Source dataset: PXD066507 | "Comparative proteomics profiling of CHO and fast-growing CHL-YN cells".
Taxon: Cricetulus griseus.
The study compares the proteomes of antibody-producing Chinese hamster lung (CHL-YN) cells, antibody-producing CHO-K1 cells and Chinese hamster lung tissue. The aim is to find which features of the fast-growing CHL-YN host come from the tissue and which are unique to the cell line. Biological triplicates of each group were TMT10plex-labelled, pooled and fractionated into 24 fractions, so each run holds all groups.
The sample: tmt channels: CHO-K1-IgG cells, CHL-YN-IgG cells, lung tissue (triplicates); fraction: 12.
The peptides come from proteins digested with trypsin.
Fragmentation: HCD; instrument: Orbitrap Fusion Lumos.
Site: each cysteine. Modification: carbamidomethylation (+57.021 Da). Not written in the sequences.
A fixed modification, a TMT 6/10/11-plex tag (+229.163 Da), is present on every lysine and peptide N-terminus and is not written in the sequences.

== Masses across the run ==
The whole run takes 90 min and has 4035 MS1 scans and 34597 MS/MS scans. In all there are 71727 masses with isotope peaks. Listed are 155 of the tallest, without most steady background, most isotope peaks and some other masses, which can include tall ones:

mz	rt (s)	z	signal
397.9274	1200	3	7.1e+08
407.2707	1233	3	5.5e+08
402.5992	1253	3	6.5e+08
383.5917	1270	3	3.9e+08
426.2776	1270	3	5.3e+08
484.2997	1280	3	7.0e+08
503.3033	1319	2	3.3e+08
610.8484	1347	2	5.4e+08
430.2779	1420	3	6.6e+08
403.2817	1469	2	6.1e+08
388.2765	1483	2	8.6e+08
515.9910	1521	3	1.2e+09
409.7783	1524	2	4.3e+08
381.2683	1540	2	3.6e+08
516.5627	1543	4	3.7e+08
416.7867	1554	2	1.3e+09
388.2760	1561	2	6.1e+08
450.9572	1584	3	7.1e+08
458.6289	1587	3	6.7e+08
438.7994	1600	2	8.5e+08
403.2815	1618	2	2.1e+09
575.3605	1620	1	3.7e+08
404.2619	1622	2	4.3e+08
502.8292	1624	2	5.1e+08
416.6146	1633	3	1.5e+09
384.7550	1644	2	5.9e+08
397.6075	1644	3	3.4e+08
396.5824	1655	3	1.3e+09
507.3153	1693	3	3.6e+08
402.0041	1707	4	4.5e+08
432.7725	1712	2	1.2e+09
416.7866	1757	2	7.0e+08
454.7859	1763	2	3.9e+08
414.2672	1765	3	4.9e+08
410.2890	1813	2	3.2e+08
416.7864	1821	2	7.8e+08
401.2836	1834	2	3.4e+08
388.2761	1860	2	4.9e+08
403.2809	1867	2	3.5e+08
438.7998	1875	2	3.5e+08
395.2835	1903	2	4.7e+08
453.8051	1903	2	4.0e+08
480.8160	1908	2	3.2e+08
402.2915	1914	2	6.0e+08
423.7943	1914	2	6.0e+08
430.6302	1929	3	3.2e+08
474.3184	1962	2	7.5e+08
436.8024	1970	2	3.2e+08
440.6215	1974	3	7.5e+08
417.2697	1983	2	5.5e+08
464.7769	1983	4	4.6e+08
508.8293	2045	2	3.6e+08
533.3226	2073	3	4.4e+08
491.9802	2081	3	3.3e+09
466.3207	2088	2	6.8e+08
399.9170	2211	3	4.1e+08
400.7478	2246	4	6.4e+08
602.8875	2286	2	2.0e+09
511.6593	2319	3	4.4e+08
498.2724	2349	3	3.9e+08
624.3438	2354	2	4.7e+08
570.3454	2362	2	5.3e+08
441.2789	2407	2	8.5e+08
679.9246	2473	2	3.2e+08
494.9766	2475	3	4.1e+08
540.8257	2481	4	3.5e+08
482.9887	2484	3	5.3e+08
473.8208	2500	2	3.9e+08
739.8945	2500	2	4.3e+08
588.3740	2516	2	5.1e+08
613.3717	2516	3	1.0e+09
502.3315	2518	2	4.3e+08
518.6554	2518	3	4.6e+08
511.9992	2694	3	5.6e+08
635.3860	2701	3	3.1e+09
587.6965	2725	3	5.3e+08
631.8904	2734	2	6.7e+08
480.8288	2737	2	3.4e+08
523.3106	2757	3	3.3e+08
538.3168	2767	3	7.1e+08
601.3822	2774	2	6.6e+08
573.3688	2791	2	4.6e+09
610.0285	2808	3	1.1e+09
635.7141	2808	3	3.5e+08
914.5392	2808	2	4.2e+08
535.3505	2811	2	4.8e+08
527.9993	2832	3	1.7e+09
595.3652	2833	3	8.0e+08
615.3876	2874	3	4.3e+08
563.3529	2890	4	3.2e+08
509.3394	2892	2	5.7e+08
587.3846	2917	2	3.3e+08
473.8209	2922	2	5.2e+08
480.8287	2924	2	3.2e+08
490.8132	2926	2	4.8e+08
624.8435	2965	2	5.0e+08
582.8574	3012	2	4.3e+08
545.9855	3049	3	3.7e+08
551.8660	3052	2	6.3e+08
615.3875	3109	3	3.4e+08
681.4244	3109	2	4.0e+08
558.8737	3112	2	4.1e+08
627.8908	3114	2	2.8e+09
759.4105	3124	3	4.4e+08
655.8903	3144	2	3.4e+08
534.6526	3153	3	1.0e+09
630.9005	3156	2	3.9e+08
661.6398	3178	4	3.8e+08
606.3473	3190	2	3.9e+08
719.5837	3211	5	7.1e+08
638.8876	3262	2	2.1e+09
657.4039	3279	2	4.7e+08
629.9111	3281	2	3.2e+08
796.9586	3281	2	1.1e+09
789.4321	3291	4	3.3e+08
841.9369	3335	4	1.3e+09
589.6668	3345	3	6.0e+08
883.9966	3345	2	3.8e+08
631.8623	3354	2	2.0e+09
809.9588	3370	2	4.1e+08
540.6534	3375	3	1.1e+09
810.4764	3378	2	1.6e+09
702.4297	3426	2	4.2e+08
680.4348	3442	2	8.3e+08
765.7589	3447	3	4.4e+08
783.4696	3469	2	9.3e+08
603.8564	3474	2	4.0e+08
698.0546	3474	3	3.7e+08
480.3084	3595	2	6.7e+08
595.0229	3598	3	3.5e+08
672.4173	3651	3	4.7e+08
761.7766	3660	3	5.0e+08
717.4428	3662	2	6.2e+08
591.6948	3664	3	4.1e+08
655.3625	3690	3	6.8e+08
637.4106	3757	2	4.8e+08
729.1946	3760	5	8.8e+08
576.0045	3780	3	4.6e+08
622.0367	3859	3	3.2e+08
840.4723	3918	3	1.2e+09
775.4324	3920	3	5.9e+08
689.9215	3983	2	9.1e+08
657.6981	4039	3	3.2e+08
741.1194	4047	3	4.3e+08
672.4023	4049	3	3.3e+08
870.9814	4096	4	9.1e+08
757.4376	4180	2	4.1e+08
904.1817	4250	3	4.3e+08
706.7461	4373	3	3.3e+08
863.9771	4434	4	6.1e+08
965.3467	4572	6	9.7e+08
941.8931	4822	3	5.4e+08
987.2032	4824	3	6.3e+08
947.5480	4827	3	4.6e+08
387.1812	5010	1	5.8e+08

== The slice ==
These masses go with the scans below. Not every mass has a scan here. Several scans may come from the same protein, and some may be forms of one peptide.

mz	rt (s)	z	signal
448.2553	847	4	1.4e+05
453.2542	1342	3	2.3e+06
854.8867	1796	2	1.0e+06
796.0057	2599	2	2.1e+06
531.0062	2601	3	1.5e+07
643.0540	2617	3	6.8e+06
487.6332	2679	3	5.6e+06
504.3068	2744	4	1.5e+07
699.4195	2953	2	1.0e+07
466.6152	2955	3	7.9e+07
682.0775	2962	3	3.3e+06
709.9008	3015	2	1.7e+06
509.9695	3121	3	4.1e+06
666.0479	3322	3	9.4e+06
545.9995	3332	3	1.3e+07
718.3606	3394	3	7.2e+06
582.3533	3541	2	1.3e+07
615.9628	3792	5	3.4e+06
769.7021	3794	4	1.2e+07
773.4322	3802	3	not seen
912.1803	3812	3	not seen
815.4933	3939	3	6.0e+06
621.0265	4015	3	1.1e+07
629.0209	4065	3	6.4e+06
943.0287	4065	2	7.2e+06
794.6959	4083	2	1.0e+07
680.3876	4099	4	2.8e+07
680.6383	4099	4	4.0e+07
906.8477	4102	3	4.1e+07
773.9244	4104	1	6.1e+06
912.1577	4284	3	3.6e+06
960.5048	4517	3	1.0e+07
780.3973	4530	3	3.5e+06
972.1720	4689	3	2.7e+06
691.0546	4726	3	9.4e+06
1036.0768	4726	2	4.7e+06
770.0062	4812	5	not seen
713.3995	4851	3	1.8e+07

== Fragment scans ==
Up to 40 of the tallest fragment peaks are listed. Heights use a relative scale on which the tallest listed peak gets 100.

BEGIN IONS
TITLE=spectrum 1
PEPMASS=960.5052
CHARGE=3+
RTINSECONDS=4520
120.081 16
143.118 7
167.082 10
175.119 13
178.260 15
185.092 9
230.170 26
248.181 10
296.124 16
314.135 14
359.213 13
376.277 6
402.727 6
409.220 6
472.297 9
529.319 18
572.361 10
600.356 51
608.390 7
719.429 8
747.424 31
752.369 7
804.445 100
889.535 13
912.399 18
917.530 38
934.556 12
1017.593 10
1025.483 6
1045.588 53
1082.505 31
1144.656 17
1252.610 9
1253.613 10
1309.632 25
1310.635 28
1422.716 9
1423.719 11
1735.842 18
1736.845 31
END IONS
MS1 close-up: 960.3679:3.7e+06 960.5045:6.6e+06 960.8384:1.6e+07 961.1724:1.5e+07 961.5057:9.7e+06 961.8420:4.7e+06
Annotated peaks: {"175.119": "y1", "409.220": "y3", "752.369": "y6", "912.399": "y7", "1025.483": "y8", "1082.505": "y9", "1252.610": "y11", "1309.632": "y12", "1422.716": "y13", "1735.842": "y16", "359.213": "b1", "472.297": "b2", "529.319": "b3", "600.356": "b4", "747.424": "b5", "804.445": "b6", "917.530": "b7", "1045.588": "b8", "1144.656": "b9", "572.361": "a4", "719.429": "a5", "889.535": "a7", "1017.593": "a8", "167.082": "internal-PS-H2O", "185.092": "internal-PS", "296.124": "internal-PSE-H2O", "314.135": "internal-PSE", "120.081": "imm. F", "230.170": "tag ion", "1253.613": "y11 isotope", "1310.635": "y12 isotope", "1423.719": "y13 isotope", "1736.845": "y16 isotope"}
Hits:
  ELGAFGLQVPSELGGLGLCNTQYAR, probability 99%
From: Very long-chain specific acyl-CoA dehydrogenase, mitochondrial (Acadvl, G3GYA2)

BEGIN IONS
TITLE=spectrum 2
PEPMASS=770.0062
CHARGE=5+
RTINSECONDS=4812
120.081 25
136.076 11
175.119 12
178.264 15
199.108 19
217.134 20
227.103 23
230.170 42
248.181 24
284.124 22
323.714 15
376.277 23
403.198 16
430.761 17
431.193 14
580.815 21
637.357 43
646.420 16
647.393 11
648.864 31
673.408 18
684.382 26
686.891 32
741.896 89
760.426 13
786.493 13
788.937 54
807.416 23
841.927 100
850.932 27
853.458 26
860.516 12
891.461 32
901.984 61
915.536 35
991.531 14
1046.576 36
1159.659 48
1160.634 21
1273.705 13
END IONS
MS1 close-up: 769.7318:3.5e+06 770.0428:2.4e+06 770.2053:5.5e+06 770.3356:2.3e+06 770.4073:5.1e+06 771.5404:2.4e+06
Annotated peaks: {"175.119": "y1", "646.420": "y3", "323.714": "y3 2+", "860.516": "y5", "430.761": "y5 2+", "1160.634": "y8", "580.815": "y8 2+", "1273.705": "y9", "637.357": "y9 2+", "686.891": "y10 2+", "760.426": "y11 2+", "788.937": "y12 2+", "853.458": "y13 2+", "901.984": "y14 2+", "673.408": "b4", "786.493": "b5", "915.536": "b6", "1046.576": "b7", "1159.659": "b8", "648.864": "b9 2+", "684.382": "b10 2+", "741.896": "b11 2+", "807.416": "b12 2+", "850.932": "b13 2+", "841.927": "b13-H2O 2+", "891.461": "b14-H2O 2+", "199.108": "internal-PE-CO", "227.103": "internal-PE", "284.124": "internal-PEG", "431.193": "internal-FPEG", "120.081": "imm. F", "230.170": "tag ion"}
Hits:
  TTQLIEMLHADMSVPFPEGFVIANDVDNKR, probability 99%
From: tRNA (cytosine(34)-C(5))-methyltransferase (Nsun2, A0A9J7FFD8)

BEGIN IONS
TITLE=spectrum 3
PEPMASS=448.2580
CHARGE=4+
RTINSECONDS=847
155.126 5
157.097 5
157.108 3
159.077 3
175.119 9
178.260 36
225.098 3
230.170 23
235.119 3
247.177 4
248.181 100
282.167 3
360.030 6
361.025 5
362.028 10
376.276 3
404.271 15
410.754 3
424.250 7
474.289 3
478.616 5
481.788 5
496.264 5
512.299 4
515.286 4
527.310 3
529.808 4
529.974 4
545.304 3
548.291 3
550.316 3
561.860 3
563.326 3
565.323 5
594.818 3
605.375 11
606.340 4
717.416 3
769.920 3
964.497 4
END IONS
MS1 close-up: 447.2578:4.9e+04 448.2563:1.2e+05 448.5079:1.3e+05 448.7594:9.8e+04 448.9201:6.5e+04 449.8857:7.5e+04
Annotated peaks: -
Hits: no reliable match

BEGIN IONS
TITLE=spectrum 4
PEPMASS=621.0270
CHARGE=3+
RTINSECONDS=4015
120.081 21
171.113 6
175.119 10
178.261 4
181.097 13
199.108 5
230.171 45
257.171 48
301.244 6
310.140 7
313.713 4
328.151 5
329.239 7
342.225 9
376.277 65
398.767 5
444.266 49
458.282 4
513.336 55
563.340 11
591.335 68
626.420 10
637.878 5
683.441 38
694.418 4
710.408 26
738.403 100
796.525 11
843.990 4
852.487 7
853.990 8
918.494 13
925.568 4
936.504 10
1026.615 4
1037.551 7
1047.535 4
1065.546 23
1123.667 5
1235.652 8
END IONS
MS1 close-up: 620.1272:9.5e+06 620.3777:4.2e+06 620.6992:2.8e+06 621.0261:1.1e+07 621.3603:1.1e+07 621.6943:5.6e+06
Annotated peaks: {"376.277": "y1", "513.336": "y2", "257.171": "y2 2+", "626.420": "y3", "313.713": "y3 2+", "683.441": "y4", "342.225": "y4 2+", "796.525": "y5", "398.767": "y5 2+", "925.568": "y6", "1026.615": "y7", "1123.667": "y8", "329.239": "b1", "444.266": "b2", "591.335": "b3", "738.403": "b4", "936.504": "b6", "1065.546": "b7", "1235.652": "b9", "918.494": "b6-H2O", "1047.535": "b7-H2O", "301.244": "a1", "563.340": "a3", "710.408": "a4", "1037.551": "a7", "171.113": "internal-IG", "181.097": "internal-PT-H2O", "199.108": "internal-PT", "310.140": "internal-PTE-H2O", "328.151": "internal-PTE", "120.081": "imm. F", "230.171": "tag ion"}
Hits:
  VDFFPTEIGLHK, probability 99%
From: Protein-glutamine gamma-glutamyltransferase 2 (Tgm2, G3GXZ0)

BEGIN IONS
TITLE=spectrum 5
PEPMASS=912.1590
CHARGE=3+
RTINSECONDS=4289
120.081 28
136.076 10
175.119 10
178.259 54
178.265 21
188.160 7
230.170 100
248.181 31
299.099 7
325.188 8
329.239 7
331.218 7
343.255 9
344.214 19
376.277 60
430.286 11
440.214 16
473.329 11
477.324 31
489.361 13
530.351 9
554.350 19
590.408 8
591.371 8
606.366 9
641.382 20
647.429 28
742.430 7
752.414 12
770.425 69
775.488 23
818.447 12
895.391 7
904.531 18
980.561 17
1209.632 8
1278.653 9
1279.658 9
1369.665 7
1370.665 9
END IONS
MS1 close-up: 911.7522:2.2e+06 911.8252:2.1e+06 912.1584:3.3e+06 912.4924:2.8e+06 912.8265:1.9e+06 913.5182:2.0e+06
Annotated peaks: {"376.277": "y1", "477.324": "y2", "590.408": "y3", "647.429": "y4", "775.488": "y6", "904.531": "y7", "344.214": "b1", "554.350": "b3", "641.382": "b4", "770.425": "b5", "980.561": "b7", "1209.632": "b9", "1369.665": "b10", "752.414": "b5-H2O", "742.430": "a5", "325.188": "internal-PLN", "440.214": "internal-PLND", "120.081": "imm. F", "230.170": "tag ion", "1370.665": "b10 isotope"}
Hits:
  NPLSEPLNDCIFTVEGAGLTK as its M+1 isotope, probability 99%
From: Protein-glutamine gamma-glutamyltransferase 2 (Tgm2, G3GXZ0)

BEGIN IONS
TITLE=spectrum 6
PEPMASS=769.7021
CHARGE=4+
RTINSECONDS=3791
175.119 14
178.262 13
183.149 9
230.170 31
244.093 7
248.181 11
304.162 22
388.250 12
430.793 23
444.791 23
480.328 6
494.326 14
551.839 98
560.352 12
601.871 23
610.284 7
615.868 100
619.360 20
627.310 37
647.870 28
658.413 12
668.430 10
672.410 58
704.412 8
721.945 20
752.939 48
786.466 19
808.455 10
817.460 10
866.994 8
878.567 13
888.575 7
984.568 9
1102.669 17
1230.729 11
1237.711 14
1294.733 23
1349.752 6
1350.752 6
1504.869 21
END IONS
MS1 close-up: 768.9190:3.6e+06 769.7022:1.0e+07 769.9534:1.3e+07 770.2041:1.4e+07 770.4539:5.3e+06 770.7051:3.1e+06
Annotated peaks: {"175.119": "y1", "304.162": "y2", "627.310": "y5", "984.568": "y6", "1237.711": "y9", "619.360": "y9 2+", "1294.733": "y10", "647.870": "y10 2+", "704.412": "y11 2+", "1504.869": "y12", "752.939": "y12 2+", "817.460": "y13 2+", "866.994": "y14 2+", "388.250": "b3 2+", "888.575": "b4", "444.791": "b4 2+", "494.326": "b5 2+", "1102.669": "b6", "551.839": "b6 2+", "1230.729": "b7", "615.868": "b7 2+", "672.410": "b8 2+", "721.945": "b9 2+", "786.466": "b10 2+", "610.284": "y5-NH3", "808.455": "y13-H2O 2+", "244.093": "internal-DQ", "230.170": "tag ion"}
Hits:
  KMGLVDQLVEPLGPGVKPPEER, probability 99%
From: Trifunctional enzyme subunit alpha, mitochondrial (Hadha, G3GXQ3)

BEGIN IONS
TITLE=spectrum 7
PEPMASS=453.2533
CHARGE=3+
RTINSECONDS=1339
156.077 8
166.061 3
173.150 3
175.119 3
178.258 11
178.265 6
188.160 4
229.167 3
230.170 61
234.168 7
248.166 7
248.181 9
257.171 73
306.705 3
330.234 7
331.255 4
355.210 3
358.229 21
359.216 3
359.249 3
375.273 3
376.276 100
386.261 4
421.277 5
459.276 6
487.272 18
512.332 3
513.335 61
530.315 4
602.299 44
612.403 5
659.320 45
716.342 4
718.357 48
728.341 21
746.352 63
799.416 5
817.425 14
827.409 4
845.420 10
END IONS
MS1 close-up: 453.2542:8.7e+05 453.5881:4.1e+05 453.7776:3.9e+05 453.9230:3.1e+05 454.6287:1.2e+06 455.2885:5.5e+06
Annotated peaks: {"376.276": "y1", "513.335": "y2", "257.171": "y2 2+", "612.403": "y3", "306.705": "y3 2+", "358.229": "b1", "487.272": "b2", "602.299": "b3", "659.320": "b4", "746.352": "b5", "845.420": "b6", "359.249": "y1-NH3", "728.341": "b5-H2O", "827.409": "b6-H2O", "330.234": "a1", "459.276": "a2", "718.357": "a5", "817.425": "a6", "230.170": "tag ion"}
Hits:
  QEDGSVHK, probability 99%
From: Protein-glutamine gamma-glutamyltransferase 2 (Tgm2, G3GXZ0)

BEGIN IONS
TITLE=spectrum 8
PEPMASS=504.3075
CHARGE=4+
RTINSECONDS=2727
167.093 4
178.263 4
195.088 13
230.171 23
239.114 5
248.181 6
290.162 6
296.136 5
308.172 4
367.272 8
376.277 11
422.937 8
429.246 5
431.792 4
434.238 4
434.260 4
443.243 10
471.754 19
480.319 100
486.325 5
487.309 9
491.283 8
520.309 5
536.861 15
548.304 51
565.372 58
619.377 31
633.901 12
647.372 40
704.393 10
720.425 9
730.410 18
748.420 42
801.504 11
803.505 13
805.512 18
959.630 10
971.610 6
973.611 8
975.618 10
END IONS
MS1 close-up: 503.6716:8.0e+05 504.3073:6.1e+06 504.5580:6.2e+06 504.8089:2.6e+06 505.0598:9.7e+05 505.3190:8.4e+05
Annotated peaks: {"376.277": "y1", "367.272": "y2 2+", "431.792": "y3 2+", "959.630": "y4", "480.319": "y4 2+", "536.861": "y5 2+", "565.372": "y6 2+", "633.901": "y7 2+", "422.937": "y7 3+", "434.260": "b2", "491.283": "b3", "548.304": "b4", "647.372": "b5", "748.420": "b6", "443.243": "b7 2+", "471.754": "b8 2+", "730.410": "b6-H2O", "434.238": "b7-H2O 2+", "520.309": "a4", "619.377": "a5", "720.425": "a6", "167.093": "internal-HG-CO", "195.088": "internal-HG", "239.114": "internal-TH", "296.136": "internal-THG", "308.172": "internal-HGL", "487.309": "internal-EK", "230.171": "tag ion"}
Hits:
  GFGGVTHGLPEKK, probability 99%
From: Very long-chain specific acyl-CoA dehydrogenase, mitochondrial (Acadvl, G3GYA2)

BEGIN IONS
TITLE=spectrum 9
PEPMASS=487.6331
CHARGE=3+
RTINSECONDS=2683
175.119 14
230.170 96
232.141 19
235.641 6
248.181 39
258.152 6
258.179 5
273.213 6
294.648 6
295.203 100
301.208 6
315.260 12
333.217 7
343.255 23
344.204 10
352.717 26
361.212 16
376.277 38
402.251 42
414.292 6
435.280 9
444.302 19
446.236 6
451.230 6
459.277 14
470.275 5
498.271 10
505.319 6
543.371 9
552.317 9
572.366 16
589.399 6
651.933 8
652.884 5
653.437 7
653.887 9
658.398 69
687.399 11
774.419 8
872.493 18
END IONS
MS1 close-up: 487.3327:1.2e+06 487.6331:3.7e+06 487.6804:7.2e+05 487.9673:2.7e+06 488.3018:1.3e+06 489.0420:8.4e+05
Annotated peaks: {"376.277": "y1", "589.399": "y3", "295.203": "y3 2+", "352.717": "y4 2+", "402.251": "y5 2+", "343.255": "b1", "444.302": "b2", "543.371": "b3", "658.398": "b4", "872.493": "b6", "258.179": "y2-NH3 2+", "687.399": "y4-NH3", "344.204": "y4-NH3 2+", "315.260": "a1", "230.170": "tag ion"}
Hits:
  LTVDVN[Deamidated]GRK, probability 99%
From: tRNA (cytosine(34)-C(5))-methyltransferase (Nsun2, A0A9J7FFD8)

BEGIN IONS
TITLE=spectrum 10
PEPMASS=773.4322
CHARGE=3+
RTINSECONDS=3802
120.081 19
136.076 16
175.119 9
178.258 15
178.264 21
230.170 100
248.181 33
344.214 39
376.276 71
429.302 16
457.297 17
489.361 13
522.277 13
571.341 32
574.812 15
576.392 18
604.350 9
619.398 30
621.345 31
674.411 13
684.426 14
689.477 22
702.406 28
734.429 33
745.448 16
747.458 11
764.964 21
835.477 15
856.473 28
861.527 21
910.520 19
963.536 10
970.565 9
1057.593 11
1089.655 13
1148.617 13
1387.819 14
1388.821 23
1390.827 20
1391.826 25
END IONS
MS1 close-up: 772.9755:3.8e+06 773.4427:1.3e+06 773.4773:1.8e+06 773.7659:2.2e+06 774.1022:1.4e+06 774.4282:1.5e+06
Annotated peaks: {"376.276": "y1", "619.398": "y4", "747.458": "y5", "910.520": "y6", "522.277": "b2", "621.345": "b3", "734.429": "b4", "835.477": "b5", "963.536": "b6", "1148.617": "b8", "120.081": "imm. F", "136.076": "imm. Y", "230.170": "tag ion"}
Hits:
  EYVLTQQGFIYQGSVK, probability 98%
From: Protein-glutamine gamma-glutamyltransferase 2 (Tgm2, G3GXZ0)
Looks chimeric with: NINIGDISIK (2+), giving b2 457.297, y2 489.361, b3 571.341, y3 576.392, b4 684.426, y4 689.477, b6 856.473, y6 861.527

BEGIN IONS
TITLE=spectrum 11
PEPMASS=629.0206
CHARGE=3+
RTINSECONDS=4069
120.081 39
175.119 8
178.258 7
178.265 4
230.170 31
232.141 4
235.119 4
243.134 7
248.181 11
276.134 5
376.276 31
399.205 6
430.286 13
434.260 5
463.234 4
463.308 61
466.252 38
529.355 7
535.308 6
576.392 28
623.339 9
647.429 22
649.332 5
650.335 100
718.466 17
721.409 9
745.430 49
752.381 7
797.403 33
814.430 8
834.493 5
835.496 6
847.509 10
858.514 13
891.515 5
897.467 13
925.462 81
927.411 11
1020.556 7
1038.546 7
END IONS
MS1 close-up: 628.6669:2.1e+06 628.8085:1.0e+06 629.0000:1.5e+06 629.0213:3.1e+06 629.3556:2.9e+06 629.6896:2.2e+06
Annotated peaks: {"376.276": "y1", "463.308": "y2", "576.392": "y3", "647.429": "y4", "718.466": "y5", "847.509": "y6", "434.260": "b2", "535.308": "b3", "650.335": "b4", "797.403": "b5", "925.462": "b6", "1038.546": "b7", "897.467": "a6", "243.134": "internal-IE", "276.134": "internal-FQ", "120.081": "imm. F", "230.170": "tag ion"}
Hits:
  GFTDFQIEAAISK, probability 99%
From: Very long-chain specific acyl-CoA dehydrogenase, mitochondrial (Acadvl, G3GYA2)
Looks chimeric with: SIVTDLVSQMDPHGR (3+), giving y1 175.119, y2 232.141, b2 430.286, y4 466.252, b3 529.355, b5 745.430, b6 858.514, y8 927.411

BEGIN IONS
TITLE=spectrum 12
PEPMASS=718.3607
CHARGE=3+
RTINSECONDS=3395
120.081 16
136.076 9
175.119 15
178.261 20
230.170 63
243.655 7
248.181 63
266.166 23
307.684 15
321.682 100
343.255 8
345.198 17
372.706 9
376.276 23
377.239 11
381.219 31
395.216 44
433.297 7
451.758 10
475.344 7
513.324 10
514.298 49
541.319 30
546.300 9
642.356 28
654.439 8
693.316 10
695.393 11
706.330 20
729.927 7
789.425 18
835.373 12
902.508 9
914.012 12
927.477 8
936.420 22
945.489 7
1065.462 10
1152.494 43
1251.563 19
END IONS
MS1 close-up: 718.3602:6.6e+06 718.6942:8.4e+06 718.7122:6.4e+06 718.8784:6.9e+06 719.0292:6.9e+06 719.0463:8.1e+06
Annotated peaks: {"175.119": "y1", "546.300": "y5", "706.330": "y6", "835.373": "y7", "936.420": "y8", "1065.462": "y9", "1152.494": "y10", "1251.563": "y11", "377.239": "b1", "514.298": "b2", "642.356": "b3", "321.682": "b3 2+", "789.425": "b4", "395.216": "b4 2+", "902.508": "b5", "451.758": "b5 2+", "120.081": "imm. F", "230.170": "tag ion"}
Hits:
  FHQFLVSETECGNISR, probability 99%
From: tRNA (cytosine(34)-C(5))-methyltransferase (Nsun2, A0A9J7FFD8)

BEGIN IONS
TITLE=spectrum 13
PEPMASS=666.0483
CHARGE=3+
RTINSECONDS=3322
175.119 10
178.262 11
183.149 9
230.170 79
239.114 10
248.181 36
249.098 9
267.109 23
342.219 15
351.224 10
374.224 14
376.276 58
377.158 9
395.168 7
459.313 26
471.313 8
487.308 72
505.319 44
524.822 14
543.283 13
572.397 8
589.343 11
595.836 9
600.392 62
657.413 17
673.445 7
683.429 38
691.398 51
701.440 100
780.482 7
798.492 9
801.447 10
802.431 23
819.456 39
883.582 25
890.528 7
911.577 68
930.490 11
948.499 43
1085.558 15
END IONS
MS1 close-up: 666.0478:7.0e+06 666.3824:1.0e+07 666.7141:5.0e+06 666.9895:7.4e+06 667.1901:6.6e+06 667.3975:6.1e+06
Annotated peaks: {"376.276": "y1", "505.319": "y2", "691.398": "y3", "819.456": "y4", "948.499": "y5", "1085.558": "y6", "543.283": "y6 2+", "374.224": "b2", "487.308": "b3", "600.392": "b4", "701.440": "b5", "798.492": "b6", "911.577": "b7", "524.822": "b8 2+", "589.343": "b9 2+", "801.447": "y4-H2O", "802.431": "y4-NH3", "930.490": "y5-H2O", "683.429": "b5-H2O", "780.482": "b6-H2O", "459.313": "a3", "572.397": "a4", "673.445": "a5", "883.582": "a7", "239.114": "internal-HE-CO", "249.098": "internal-HE-H2O", "267.109": "internal-HE", "377.158": "internal-HEQ-H2O", "395.168": "internal-HEQ", "230.170": "tag ion"}
Hits:
  SGIITPIHEQWEK, probability 99%
From: Proteasome inhibitor PI31 subunit (Psmf1, G3H6Y0)

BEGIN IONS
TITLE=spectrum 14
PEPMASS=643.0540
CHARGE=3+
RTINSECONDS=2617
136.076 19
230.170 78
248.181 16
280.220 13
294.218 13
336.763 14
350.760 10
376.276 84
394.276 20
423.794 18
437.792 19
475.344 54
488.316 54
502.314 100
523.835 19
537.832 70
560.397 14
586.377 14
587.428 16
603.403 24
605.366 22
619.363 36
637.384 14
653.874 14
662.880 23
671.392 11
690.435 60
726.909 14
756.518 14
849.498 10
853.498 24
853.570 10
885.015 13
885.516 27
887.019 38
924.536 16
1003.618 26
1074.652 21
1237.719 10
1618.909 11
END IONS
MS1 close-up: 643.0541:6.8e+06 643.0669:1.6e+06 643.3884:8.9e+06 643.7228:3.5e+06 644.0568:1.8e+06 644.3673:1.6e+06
Annotated peaks: {"376.276": "y1", "475.344": "y2", "603.403": "y3", "690.435": "y4", "853.498": "y5", "924.536": "y6", "587.428": "b1", "294.218": "b1 2+", "350.760": "b2 2+", "394.276": "b3 2+", "437.792": "b4 2+", "1003.618": "b5", "502.314": "b5 2+", "1074.652": "b6", "537.832": "b6 2+", "1237.719": "b7", "619.363": "b7 2+", "662.880": "b8 2+", "726.909": "b9 2+", "586.377": "y3-NH3", "653.874": "b8-H2O 2+", "637.384": "p-NH3 3+", "136.076": "imm. Y", "230.170": "tag ion"}
Hits:
  KLSSEAYSQVK, probability 99%
From: tRNA (cytosine(34)-C(5))-methyltransferase (Nsun2, A0A9J7FFD8)

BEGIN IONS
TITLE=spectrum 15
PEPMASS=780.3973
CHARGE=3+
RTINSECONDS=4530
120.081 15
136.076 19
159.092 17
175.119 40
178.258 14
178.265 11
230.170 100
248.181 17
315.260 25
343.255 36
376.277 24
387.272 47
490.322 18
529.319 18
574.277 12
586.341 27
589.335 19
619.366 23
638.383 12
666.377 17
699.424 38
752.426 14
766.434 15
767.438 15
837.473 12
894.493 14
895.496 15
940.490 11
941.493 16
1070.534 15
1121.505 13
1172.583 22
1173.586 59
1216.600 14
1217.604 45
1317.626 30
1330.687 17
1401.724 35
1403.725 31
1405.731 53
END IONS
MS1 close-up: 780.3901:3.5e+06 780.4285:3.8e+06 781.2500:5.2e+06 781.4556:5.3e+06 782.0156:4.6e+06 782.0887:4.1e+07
Annotated peaks: {"175.119": "y1", "574.277": "y5", "1121.505": "y10", "1317.626": "y12", "343.255": "b1", "586.341": "b3", "699.424": "b4", "940.490": "b14 2+", "315.260": "a1", "120.081": "imm. F", "159.092": "imm. W", "230.170": "tag ion"}
Hits:
  LDQLHWPVFGDLDNMGPR, probability 90%
From: Eukaryotic elongation factor 2 kinase (I79_023295, G3IHK4)
Looks chimeric with: LFEFAGYDVLR (2+), giving y3 387.272, b2 490.322, b3 619.366, b4 766.434, b5 837.473, b6 894.493, b8 1172.583, y10 1216.600

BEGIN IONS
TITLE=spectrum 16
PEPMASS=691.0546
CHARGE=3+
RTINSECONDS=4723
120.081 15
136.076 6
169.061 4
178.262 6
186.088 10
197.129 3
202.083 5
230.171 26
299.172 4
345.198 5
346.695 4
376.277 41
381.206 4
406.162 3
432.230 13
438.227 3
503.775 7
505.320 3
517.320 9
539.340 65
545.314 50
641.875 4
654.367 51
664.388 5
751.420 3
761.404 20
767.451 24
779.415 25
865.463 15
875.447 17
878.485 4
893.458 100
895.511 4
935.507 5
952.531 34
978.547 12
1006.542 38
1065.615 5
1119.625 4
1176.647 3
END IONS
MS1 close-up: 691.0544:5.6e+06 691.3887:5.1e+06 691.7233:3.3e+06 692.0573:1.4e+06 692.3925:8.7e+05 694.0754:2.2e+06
Annotated peaks: {"376.277": "y1", "539.340": "y2", "654.367": "y3", "767.451": "y4", "895.511": "y5", "952.531": "y6", "1065.615": "y7", "345.198": "b1", "432.230": "b2", "545.314": "b3", "779.415": "b5", "893.458": "b6", "1006.542": "b7", "1119.625": "b8", "1176.647": "b9", "878.485": "y5-NH3", "935.507": "y6-NH3", "761.404": "b5-H2O", "875.447": "b6-H2O", "517.320": "a3", "751.420": "a5", "865.463": "a6", "978.547": "a7", "186.088": "internal-GQ", "202.083": "internal-SN", "299.172": "internal-IGQ", "120.081": "imm. F", "136.076": "imm. Y", "230.171": "tag ion"}
Hits:
  DSIFSNLIGQLDYK, probability 99%
From: Trifunctional enzyme subunit alpha, mitochondrial (Hadha, G3GXQ3)

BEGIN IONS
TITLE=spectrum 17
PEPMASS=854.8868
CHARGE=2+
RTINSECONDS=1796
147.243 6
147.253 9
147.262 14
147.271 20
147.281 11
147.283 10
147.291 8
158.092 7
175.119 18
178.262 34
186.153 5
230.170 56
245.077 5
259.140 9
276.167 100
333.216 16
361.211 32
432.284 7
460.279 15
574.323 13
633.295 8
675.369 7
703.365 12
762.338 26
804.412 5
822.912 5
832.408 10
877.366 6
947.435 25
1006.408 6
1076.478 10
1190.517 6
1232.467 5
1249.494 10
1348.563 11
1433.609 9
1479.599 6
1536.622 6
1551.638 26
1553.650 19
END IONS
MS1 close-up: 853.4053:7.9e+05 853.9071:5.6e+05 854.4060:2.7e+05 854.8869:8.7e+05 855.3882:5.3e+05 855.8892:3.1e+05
Annotated peaks: {"175.119": "y1", "276.167": "y2", "633.295": "y5", "762.338": "y6", "877.366": "y7", "1006.408": "y8", "1249.494": "y10", "1348.563": "y11", "361.211": "b1", "460.279": "b2", "574.323": "b3", "703.365": "b4", "832.408": "b5", "947.435": "b6", "1076.478": "b7", "1190.517": "b8", "1433.609": "b10", "158.092": "y1-NH3", "259.140": "y2-NH3", "1232.467": "y10-NH3", "333.216": "a1", "432.284": "a2", "675.369": "a4", "804.412": "a5", "245.077": "internal-ED", "230.170": "tag ion"}
Hits:
  MVNEEDENQDTR, probability 99%
From: Nexilin (A0A8C2MNA9)

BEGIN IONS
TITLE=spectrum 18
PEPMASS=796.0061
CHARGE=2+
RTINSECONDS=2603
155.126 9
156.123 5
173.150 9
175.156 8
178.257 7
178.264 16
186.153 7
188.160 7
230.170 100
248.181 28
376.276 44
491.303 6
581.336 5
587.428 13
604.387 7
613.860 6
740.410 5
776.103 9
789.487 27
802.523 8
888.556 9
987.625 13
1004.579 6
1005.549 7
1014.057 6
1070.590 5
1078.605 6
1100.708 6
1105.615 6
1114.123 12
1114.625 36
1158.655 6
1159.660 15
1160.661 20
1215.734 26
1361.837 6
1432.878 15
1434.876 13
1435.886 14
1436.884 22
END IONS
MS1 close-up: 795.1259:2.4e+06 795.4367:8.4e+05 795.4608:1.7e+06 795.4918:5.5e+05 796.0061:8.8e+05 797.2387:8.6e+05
Annotated peaks: {"376.276": "y1", "491.303": "y2", "604.387": "y3", "802.523": "y5", "1004.579": "y7", "587.428": "b1", "789.487": "b3", "888.556": "b4", "987.625": "b5", "1100.708": "b6", "1215.734": "b7", "230.170": "tag ion"}
Hits:
  KSDVVLDK, probability 99%
From: Putative UPF0235 protein C15orf40 like protein (H671_3g8773, A0A061IC18)

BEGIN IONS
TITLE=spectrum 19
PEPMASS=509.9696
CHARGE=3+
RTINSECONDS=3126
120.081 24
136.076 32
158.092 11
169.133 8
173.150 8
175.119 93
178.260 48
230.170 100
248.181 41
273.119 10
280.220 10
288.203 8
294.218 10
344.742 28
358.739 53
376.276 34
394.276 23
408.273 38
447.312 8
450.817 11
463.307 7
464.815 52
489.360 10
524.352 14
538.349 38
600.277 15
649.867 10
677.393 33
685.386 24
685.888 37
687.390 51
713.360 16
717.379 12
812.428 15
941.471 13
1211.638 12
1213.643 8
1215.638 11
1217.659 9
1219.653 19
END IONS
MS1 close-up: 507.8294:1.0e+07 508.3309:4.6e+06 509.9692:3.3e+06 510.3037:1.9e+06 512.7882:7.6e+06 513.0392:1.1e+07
Annotated peaks: {"175.119": "y1", "600.277": "y4", "713.360": "y5", "812.428": "y6", "941.471": "y7", "294.218": "b1 2+", "358.739": "b2 2+", "408.273": "b3 2+", "464.815": "b4 2+", "538.349": "b5 2+", "677.393": "b7 2+", "158.092": "y1-NH3", "273.119": "y2-NH3", "120.081": "imm. F", "136.076": "imm. Y", "230.170": "tag ion"}
Hits:
  KEVLFYDR, probability 99%
From: tRNA (cytosine(34)-C(5))-methyltransferase (Nsun2, A0A9J7FFD8)

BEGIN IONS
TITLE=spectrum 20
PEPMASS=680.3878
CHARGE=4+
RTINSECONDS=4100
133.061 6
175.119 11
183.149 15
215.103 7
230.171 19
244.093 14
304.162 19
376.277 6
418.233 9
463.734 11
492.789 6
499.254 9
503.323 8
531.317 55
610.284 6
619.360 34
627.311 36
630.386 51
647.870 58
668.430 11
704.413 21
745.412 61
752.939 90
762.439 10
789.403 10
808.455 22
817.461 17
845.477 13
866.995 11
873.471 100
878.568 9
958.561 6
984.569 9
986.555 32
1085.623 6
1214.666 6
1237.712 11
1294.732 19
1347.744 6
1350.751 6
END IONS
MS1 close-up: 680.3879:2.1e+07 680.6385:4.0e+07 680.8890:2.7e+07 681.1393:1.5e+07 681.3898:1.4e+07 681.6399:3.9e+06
Against scan 6, this peptide measures about 357.26 Da lighter. Shared peaks include scan 6's y9, y9 2+, y10, y10 2+, y11 2+, y12 2+, y13 2+ and y14 2+. Shifted by that mass: that scan's b4 to 531.317 (b3 here), b6 to 745.412 (b5 here), b7 to 873.471 (b6 here).
Annotated peaks: {"175.119": "y1", "304.162": "y2", "627.311": "y5", "984.569": "y6", "492.789": "y6 2+", "1237.712": "y9", "619.360": "y9 2+", "1294.732": "y10", "647.870": "y10 2+", "704.413": "y11 2+", "752.939": "y12 2+", "817.461": "y13 2+", "866.995": "y14 2+", "418.233": "b2", "531.317": "b3", "630.386": "b4", "745.412": "b5", "873.471": "b6", "986.555": "b7", "1085.623": "b8", "1214.666": "b9", "610.284": "y5-NH3", "808.455": "y13-H2O 2+", "503.323": "a3", "845.477": "a6", "958.561": "a7", "215.103": "internal-VD", "244.093": "internal-DQ", "230.171": "tag ion"}
Hits:
  MGLVDQLVEPLGPGVKPPEER, probability 99%
From: Trifunctional enzyme subunit alpha, mitochondrial (Hadha, G3GXQ3)

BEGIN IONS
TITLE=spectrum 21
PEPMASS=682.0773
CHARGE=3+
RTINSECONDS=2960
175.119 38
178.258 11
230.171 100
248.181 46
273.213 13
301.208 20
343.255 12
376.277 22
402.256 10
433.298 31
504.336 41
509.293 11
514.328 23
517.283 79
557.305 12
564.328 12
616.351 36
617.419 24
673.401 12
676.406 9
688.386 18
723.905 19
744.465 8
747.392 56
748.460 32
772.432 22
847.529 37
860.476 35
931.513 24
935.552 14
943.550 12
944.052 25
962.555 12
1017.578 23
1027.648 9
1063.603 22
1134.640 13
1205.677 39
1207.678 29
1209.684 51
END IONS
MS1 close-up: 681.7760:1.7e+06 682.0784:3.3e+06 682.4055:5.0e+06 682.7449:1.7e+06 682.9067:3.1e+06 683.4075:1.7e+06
Annotated peaks: {"175.119": "y1", "557.305": "y5", "1027.648": "y7", "514.328": "y7 2+", "1017.578": "b4", "509.293": "b4 2+", "744.465": "b6 2+", "935.552": "b10 2+", "676.406": "p-NH3 3+", "230.171": "tag ion"}
Hits:
  KEWDLKPVADR, probability 90%
From: Multifunctional fusion protein (A0A8C2MZM0)
Looks chimeric with: ATDVMIAGK (2+), giving y1 376.277, b2 402.256, y2 433.298, y3 504.336, b3 517.283, b4 616.351, y4 617.419, b5 747.392, y5 748.460, y6 847.529, b6 860.476, b7 931.513, y7 962.555, y8 1063.603

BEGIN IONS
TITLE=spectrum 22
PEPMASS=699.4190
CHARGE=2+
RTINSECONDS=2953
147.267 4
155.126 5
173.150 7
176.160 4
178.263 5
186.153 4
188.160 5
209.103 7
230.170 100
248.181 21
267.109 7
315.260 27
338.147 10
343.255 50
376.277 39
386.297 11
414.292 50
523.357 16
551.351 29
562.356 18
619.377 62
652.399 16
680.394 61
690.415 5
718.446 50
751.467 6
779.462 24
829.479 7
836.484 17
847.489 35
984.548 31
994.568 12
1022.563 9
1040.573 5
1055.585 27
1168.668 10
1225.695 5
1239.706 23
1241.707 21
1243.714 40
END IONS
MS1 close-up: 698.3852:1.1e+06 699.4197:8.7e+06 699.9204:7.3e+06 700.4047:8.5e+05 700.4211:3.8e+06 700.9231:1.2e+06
Annotated peaks: {"376.277": "y1", "562.356": "y2", "619.377": "y3", "718.446": "y4", "847.489": "y5", "984.548": "y6", "1055.585": "y7", "343.255": "b1", "414.292": "b2", "551.351": "b3", "680.394": "b4", "779.462": "b5", "836.484": "b6", "1022.563": "b7", "829.479": "y5-H2O", "315.260": "a1", "386.297": "a2", "523.357": "a3", "652.399": "a4", "751.467": "a5", "994.568": "a7", "690.415": "p-H2O 2+", "209.103": "internal-AH", "267.109": "internal-HE", "338.147": "internal-AHE", "230.170": "tag ion"}
Hits:
  LAHEVGWK, probability 99%
From: Large ribosomal subunit protein uL13 (Rpl13a, A0A8C2MHF1)

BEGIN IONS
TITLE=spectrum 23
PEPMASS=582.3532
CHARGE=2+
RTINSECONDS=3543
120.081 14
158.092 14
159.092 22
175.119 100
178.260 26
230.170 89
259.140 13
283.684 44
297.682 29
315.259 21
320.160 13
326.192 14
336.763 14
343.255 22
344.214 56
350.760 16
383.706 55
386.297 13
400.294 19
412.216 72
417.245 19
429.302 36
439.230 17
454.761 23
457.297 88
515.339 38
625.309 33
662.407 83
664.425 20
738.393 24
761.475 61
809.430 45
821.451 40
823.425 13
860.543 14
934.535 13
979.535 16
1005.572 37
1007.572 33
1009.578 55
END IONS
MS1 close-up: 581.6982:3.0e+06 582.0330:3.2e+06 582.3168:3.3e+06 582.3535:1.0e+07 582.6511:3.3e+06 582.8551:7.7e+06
Annotated peaks: {"175.119": "y1", "821.451": "y7", "343.255": "b1", "515.339": "b3", "662.407": "b4", "761.475": "b5", "860.543": "b6", "158.092": "y1-NH3", "315.259": "a1", "320.160": "internal-TAF", "120.081": "imm. F", "230.170": "tag ion"}
Hits:
  ITAFVVER, probability 99%
From: Very long-chain specific acyl-CoA dehydrogenase, mitochondrial (Acadvl, G3GYA2)

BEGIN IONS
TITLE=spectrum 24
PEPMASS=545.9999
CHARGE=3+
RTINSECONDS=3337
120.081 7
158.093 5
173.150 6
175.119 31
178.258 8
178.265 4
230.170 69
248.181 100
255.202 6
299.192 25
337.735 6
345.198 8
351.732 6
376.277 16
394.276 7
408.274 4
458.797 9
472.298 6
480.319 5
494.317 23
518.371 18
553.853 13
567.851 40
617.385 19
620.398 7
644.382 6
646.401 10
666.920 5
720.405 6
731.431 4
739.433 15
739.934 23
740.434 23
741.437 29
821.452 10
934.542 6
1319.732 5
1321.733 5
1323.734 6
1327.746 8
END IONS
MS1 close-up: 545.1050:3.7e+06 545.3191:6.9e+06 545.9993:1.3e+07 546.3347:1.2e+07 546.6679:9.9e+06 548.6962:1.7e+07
Annotated peaks: {"175.119": "y1", "720.405": "y6", "821.452": "y7", "934.542": "y8", "646.401": "y9 2+", "345.198": "b1", "351.732": "b2 2+", "408.274": "b3 2+", "458.797": "b4 2+", "494.317": "b5 2+", "567.851": "b6 2+", "617.385": "b7 2+", "666.920": "b8 2+", "158.093": "y1-NH3", "120.081": "imm. F", "230.170": "tag ion"}
Hits:
  DKITAFVVER, probability 99%
From: Very long-chain specific acyl-CoA dehydrogenase, mitochondrial (Acadvl, G3GYA2)

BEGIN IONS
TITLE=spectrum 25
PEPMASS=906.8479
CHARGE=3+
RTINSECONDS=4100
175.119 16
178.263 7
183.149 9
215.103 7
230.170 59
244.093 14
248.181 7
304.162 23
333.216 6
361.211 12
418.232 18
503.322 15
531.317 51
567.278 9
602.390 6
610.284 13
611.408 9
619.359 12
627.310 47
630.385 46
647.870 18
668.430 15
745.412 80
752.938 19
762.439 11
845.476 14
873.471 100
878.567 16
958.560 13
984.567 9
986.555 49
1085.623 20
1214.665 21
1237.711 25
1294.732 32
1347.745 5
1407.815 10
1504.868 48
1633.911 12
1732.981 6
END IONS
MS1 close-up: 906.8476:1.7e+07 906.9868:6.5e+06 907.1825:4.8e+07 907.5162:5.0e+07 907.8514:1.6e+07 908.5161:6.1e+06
The same neutral mass as scan 20, in a different charge state and at about the same time. Shared peaks include that scan's y2, y5, y6, y9, y9 2+, y10, y10 2+ and y12 2+.
Annotated peaks: {"175.119": "y1", "304.162": "y2", "627.310": "y5", "984.567": "y6", "1237.711": "y9", "619.359": "y9 2+", "1294.732": "y10", "647.870": "y10 2+", "1407.815": "y11", "1504.868": "y12", "752.938": "y12 2+", "1633.911": "y13", "1732.981": "y14", "361.211": "b1", "418.232": "b2", "531.317": "b3", "630.385": "b4", "745.412": "b5", "873.471": "b6", "986.555": "b7", "1085.623": "b8", "1214.665": "b9", "610.284": "y5-NH3", "333.216": "a1", "503.322": "a3", "602.390": "a4", "845.476": "a6", "958.560": "a7", "215.103": "internal-VD", "244.093": "internal-DQ", "611.408": "internal-PGVK", "230.170": "tag ion"}
Hits:
  MGLVDQLVEPLGPGVKPPEER, probability 99%
From: Trifunctional enzyme subunit alpha, mitochondrial (Hadha, G3GXQ3)

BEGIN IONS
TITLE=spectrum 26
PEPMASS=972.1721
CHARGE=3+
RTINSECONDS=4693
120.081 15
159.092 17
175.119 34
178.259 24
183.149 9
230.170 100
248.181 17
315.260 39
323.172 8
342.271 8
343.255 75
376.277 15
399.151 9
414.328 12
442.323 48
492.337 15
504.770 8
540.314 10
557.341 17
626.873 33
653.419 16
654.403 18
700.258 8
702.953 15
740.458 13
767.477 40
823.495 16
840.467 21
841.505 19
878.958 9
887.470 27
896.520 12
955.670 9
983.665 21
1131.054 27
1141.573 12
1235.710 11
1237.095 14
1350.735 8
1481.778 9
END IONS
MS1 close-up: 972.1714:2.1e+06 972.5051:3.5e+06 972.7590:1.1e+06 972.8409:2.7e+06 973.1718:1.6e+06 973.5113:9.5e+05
Annotated peaks: {"175.119": "y1", "557.341": "y5", "767.477": "y7", "896.520": "y8", "626.873": "y11 2+", "887.470": "y15 2+", "1131.054": "y19 2+", "1237.095": "y21 2+", "343.255": "b1", "442.323": "b2", "654.403": "b4", "840.467": "b6", "1141.573": "b8", "540.314": "y5-NH3", "1235.710": "y11-NH3", "1350.735": "y12-NH3", "1481.778": "y13-NH3", "878.958": "y15-NH3 2+", "315.260": "a1", "414.328": "a2", "399.151": "internal-PDGE", "700.258": "internal-PDGEWD", "120.081": "imm. F", "159.092": "imm. W", "230.170": "tag ion"}
Hits:
  IVPDGEWDQFMDSLREPLPATLR, probability 90%
From: tRNA (cytosine(34)-C(5))-methyltransferase (Nsun2, A0A9J7FFD8)

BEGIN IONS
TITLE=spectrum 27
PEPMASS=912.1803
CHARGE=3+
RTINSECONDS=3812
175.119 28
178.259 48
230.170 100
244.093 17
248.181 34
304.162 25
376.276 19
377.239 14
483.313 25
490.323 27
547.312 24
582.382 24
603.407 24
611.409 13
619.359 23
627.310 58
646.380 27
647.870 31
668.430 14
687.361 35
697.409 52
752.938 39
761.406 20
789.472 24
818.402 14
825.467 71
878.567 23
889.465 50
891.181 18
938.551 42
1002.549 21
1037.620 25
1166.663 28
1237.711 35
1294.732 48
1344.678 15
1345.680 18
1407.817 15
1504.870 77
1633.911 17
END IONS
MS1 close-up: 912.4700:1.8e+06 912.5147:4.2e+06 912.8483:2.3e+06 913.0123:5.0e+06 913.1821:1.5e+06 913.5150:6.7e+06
Relative to scan 20, the neutral mass is about 16.00 Da heavier. The peaks in common include scan 20's y1, y2, y5, y9, y9 2+, y10, y10 2+ and y12 2+. Shifted by that mass: scan 20's b3 to 547.312, b4 to 646.380, b5 to 761.406, b6 to 889.465, b7 to 1002.549.
Annotated peaks: {"175.119": "y1", "304.162": "y2", "627.310": "y5", "1237.711": "y9", "619.359": "y9 2+", "1294.732": "y10", "647.870": "y10 2+", "1407.817": "y11", "1504.870": "y12", "752.938": "y12 2+", "1633.911": "y13", "547.312": "b3", "646.380": "b4", "761.406": "b5", "889.465": "b6", "1002.549": "b7", "483.313": "b3-CH4SO", "582.382": "b4-CH4SO", "697.409": "b5-CH4SO", "825.467": "b6-CH4SO", "938.551": "b7-CH4SO", "1037.620": "b8-CH4SO", "1166.663": "b9-CH4SO", "244.093": "internal-DQ", "611.409": "internal-PGVK", "230.170": "tag ion"}
Hits:
  M[Oxidation]GLVDQLVEPLGPGVKPPEER, probability 99%
From: Trifunctional enzyme subunit alpha, mitochondrial (Hadha, G3GXQ3)

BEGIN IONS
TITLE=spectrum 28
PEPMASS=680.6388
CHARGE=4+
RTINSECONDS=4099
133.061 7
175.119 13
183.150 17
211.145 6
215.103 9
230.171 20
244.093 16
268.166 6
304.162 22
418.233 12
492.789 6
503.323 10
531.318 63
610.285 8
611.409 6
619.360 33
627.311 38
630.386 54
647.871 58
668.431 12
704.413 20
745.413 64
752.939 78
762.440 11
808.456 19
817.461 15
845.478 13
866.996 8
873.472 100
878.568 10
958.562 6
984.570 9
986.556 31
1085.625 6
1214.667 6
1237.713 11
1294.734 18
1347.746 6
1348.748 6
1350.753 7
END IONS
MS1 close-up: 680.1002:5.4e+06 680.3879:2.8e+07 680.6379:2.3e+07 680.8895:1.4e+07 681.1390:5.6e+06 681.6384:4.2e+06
Annotated peaks: {"175.119": "y1", "304.162": "y2", "627.311": "y5", "984.570": "y6", "492.789": "y6 2+", "1237.713": "y9", "619.360": "y9 2+", "1294.734": "y10", "647.871": "y10 2+", "704.413": "y11 2+", "752.939": "y12 2+", "817.461": "y13 2+", "866.996": "y14 2+", "418.233": "b2", "531.318": "b3", "630.386": "b4", "745.413": "b5", "873.472": "b6", "986.556": "b7", "1085.625": "b8", "1214.667": "b9", "610.285": "y5-NH3", "808.456": "y13-H2O 2+", "503.323": "a3", "845.478": "a6", "958.562": "a7", "183.150": "internal-PL-CO", "211.145": "internal-PL", "215.103": "internal-VD", "244.093": "internal-DQ", "268.166": "internal-PLG", "611.409": "internal-PGVK", "230.171": "tag ion"}
Hits:
  MGLVDQLVEPLGPGVKPPEER as its M+1 isotope, probability 99%
From: Trifunctional enzyme subunit alpha, mitochondrial (Hadha, G3GXQ3)

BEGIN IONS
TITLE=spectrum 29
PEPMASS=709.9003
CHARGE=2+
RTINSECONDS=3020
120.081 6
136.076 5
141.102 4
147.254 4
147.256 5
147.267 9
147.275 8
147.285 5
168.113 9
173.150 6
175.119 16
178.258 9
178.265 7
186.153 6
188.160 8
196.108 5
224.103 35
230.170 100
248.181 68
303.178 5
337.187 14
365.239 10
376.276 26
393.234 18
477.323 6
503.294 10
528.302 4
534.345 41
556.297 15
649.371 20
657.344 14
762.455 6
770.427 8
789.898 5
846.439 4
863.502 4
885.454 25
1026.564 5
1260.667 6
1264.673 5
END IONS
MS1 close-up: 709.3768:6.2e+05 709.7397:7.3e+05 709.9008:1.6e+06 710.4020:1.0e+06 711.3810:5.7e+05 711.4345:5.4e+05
Annotated peaks: {"376.276": "y1", "477.323": "y2", "534.345": "y3", "649.371": "y4", "762.455": "y5", "863.502": "y6", "1026.564": "y7", "393.234": "b1", "556.297": "b2", "657.344": "b3", "770.427": "b4", "885.454": "b5", "365.239": "a1", "528.302": "a2", "136.076": "imm. Y", "230.170": "tag ion"}
Hits:
  YYTLN[Deamidated]GTK, probability 99%
From: Very long-chain specific acyl-CoA dehydrogenase, mitochondrial (Acadvl, G3GYA2)

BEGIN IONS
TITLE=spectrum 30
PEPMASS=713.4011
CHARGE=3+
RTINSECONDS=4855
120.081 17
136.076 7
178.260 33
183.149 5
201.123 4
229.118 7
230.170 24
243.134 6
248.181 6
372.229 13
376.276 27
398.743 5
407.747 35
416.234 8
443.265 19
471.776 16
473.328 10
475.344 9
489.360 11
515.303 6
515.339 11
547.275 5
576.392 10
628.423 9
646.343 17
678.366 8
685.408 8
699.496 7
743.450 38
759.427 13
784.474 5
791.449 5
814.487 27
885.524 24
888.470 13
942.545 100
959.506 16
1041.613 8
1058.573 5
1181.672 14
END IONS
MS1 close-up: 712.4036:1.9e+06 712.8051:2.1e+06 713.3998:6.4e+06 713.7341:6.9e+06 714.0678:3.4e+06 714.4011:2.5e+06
Annotated peaks: {"376.276": "y1", "475.344": "y2", "576.392": "y3", "416.234": "b2", "547.275": "b3", "646.343": "b4", "759.427": "b5", "888.470": "b6", "959.506": "b7", "1058.573": "b8", "120.081": "imm. F", "230.170": "tag ion"}
Hits:
  ADMVIEAVFEDLTVK, probability 99%
From: Trifunctional enzyme subunit alpha, mitochondrial (Hadha, G3GXQ3)

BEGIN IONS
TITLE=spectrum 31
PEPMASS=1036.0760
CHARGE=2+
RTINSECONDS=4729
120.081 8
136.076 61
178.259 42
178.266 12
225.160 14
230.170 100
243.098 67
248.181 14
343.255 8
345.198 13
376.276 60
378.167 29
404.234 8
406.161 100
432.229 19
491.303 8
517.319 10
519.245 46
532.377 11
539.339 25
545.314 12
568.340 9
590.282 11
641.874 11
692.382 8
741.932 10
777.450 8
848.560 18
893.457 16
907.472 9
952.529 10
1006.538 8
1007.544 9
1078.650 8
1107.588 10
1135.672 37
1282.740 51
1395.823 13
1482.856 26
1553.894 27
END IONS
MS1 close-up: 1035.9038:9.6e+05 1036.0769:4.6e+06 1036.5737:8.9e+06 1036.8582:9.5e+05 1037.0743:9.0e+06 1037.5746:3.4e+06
Same neutral mass as scan 16, in a different charge state and at about the same time. Shared peaks include that scan's b1, b2, b3, b6, b7, y1, y2 and y6.
Annotated peaks: {"376.276": "y1", "539.339": "y2", "952.529": "y6", "345.198": "b1", "432.229": "b2", "545.314": "b3", "692.382": "b4", "893.457": "b6", "1006.538": "b7", "404.234": "a2", "517.319": "a3", "120.081": "imm. F", "136.076": "imm. Y", "230.170": "tag ion", "1007.544": "b7 isotope"}
Hits:
  DSIFSNLIGQLDYK, probability 99%
From: Trifunctional enzyme subunit alpha, mitochondrial (Hadha, G3GXQ3)

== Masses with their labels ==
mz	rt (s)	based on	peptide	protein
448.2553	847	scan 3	unlabelled	-
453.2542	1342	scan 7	QEDGSVHK	Tgm2
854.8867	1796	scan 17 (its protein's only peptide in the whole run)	MVNEEDENQDTR	Nexilin (A0A8C2MNA9) (rests on one peptide)
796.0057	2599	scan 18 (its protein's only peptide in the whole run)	KSDVVLDK	Putative UPF0235 protein C15orf40 like protein (A0A061IC18) (rests on one peptide)
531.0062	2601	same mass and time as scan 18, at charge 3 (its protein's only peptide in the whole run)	KSDVVLDK	Putative UPF0235 protein C15orf40 like protein (A0A061IC18) (rests on one peptide)
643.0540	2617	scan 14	KLSSEAYSQVK	Nsun2
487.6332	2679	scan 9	LTVDVN[Deamidated]GRK	Nsun2
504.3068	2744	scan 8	GFGGVTHGLPEKK	Acadvl
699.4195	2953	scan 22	LAHEVGWK	Rpl13a
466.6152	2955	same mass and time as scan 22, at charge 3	LAHEVGWK	Rpl13a
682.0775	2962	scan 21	KEWDLKPVADR	Multifunctional fusion protein (A0A8C2MZM0)
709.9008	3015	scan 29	YYTLN[Deamidated]GTK	Acadvl
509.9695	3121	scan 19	KEVLFYDR	Nsun2
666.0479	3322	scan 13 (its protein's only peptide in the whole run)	SGIITPIHEQWEK	Psmf1 (rests on one peptide)
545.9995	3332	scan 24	DKITAFVVER	Acadvl
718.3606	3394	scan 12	FHQFLVSETECGNISR	Nsun2
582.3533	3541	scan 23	ITAFVVER	Acadvl
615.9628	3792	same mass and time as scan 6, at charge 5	KMGLVDQLVEPLGPGVKPPEER	Hadha
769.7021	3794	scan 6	KMGLVDQLVEPLGPGVKPPEER	Hadha
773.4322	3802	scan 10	EYVLTQQGFIYQGSVK	Tgm2
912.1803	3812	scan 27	M[Oxidation]GLVDQLVEPLGPGVKPPEER	Hadha
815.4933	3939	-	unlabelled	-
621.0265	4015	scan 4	VDFFPTEIGLHK	Tgm2
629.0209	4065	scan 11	GFTDFQIEAAISK	Acadvl
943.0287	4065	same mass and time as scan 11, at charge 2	GFTDFQIEAAISK	Acadvl
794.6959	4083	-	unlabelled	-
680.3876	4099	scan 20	MGLVDQLVEPLGPGVKPPEER	Hadha
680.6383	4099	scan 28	MGLVDQLVEPLGPGVKPPEER as its M+1 isotope	Hadha
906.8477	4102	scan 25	MGLVDQLVEPLGPGVKPPEER	Hadha
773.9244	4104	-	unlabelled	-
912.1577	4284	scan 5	NPLSEPLNDCIFTVEGAGLTK as its M+1 isotope	Tgm2
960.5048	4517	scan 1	ELGAFGLQVPSELGGLGLCNTQYAR	Acadvl
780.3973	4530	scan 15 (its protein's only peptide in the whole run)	LDQLHWPVFGDLDNMGPR	Eukaryotic elongation factor 2 kinase (G3IHK4) (rests on one peptide)
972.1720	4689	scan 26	IVPDGEWDQFMDSLREPLPATLR	Nsun2
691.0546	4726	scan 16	DSIFSNLIGQLDYK	Hadha
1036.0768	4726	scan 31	DSIFSNLIGQLDYK	Hadha
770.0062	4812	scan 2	TTQLIEMLHADMSVPFPEGFVIANDVDNKR	Nsun2
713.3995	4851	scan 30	ADMVIEAVFEDLTVK	Hadha

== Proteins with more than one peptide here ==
- Scans 1, 8, 11, 23, 24 and 29: 6 peptides of Very long-chain specific acyl-CoA dehydrogenase, mitochondrial (Acadvl, G3GYA2). These scans cover residues 135-159, 237-244, 274-296 and 404-416 of its 652 residues.
- Scans 2, 9, 12, 14, 19 and 26: 6 peptides of tRNA (cytosine(34)-C(5))-methyltransferase (Nsun2, A0A9J7FFD8). These scans cover residues 55-77, 143-158, 189-218, 247-262 and 636-646 of its 754 residues.
- Scans 4, 5, 7 and 10: 4 peptides of Protein-glutamine gamma-glutamyltransferase 2 (Tgm2, G3GXZ0). These scans cover residues 158-173, 407-414, 610-630 and 651-662 of its 686 residues.
- Scans 6, 16, 20, 25, 27, 28, 30 and 31: 4 peptides of Trifunctional enzyme subunit alpha, mitochondrial (Hadha, G3GXQ3). These scans cover residues 214-235, 423-436 and 441-455 of its 763 residues.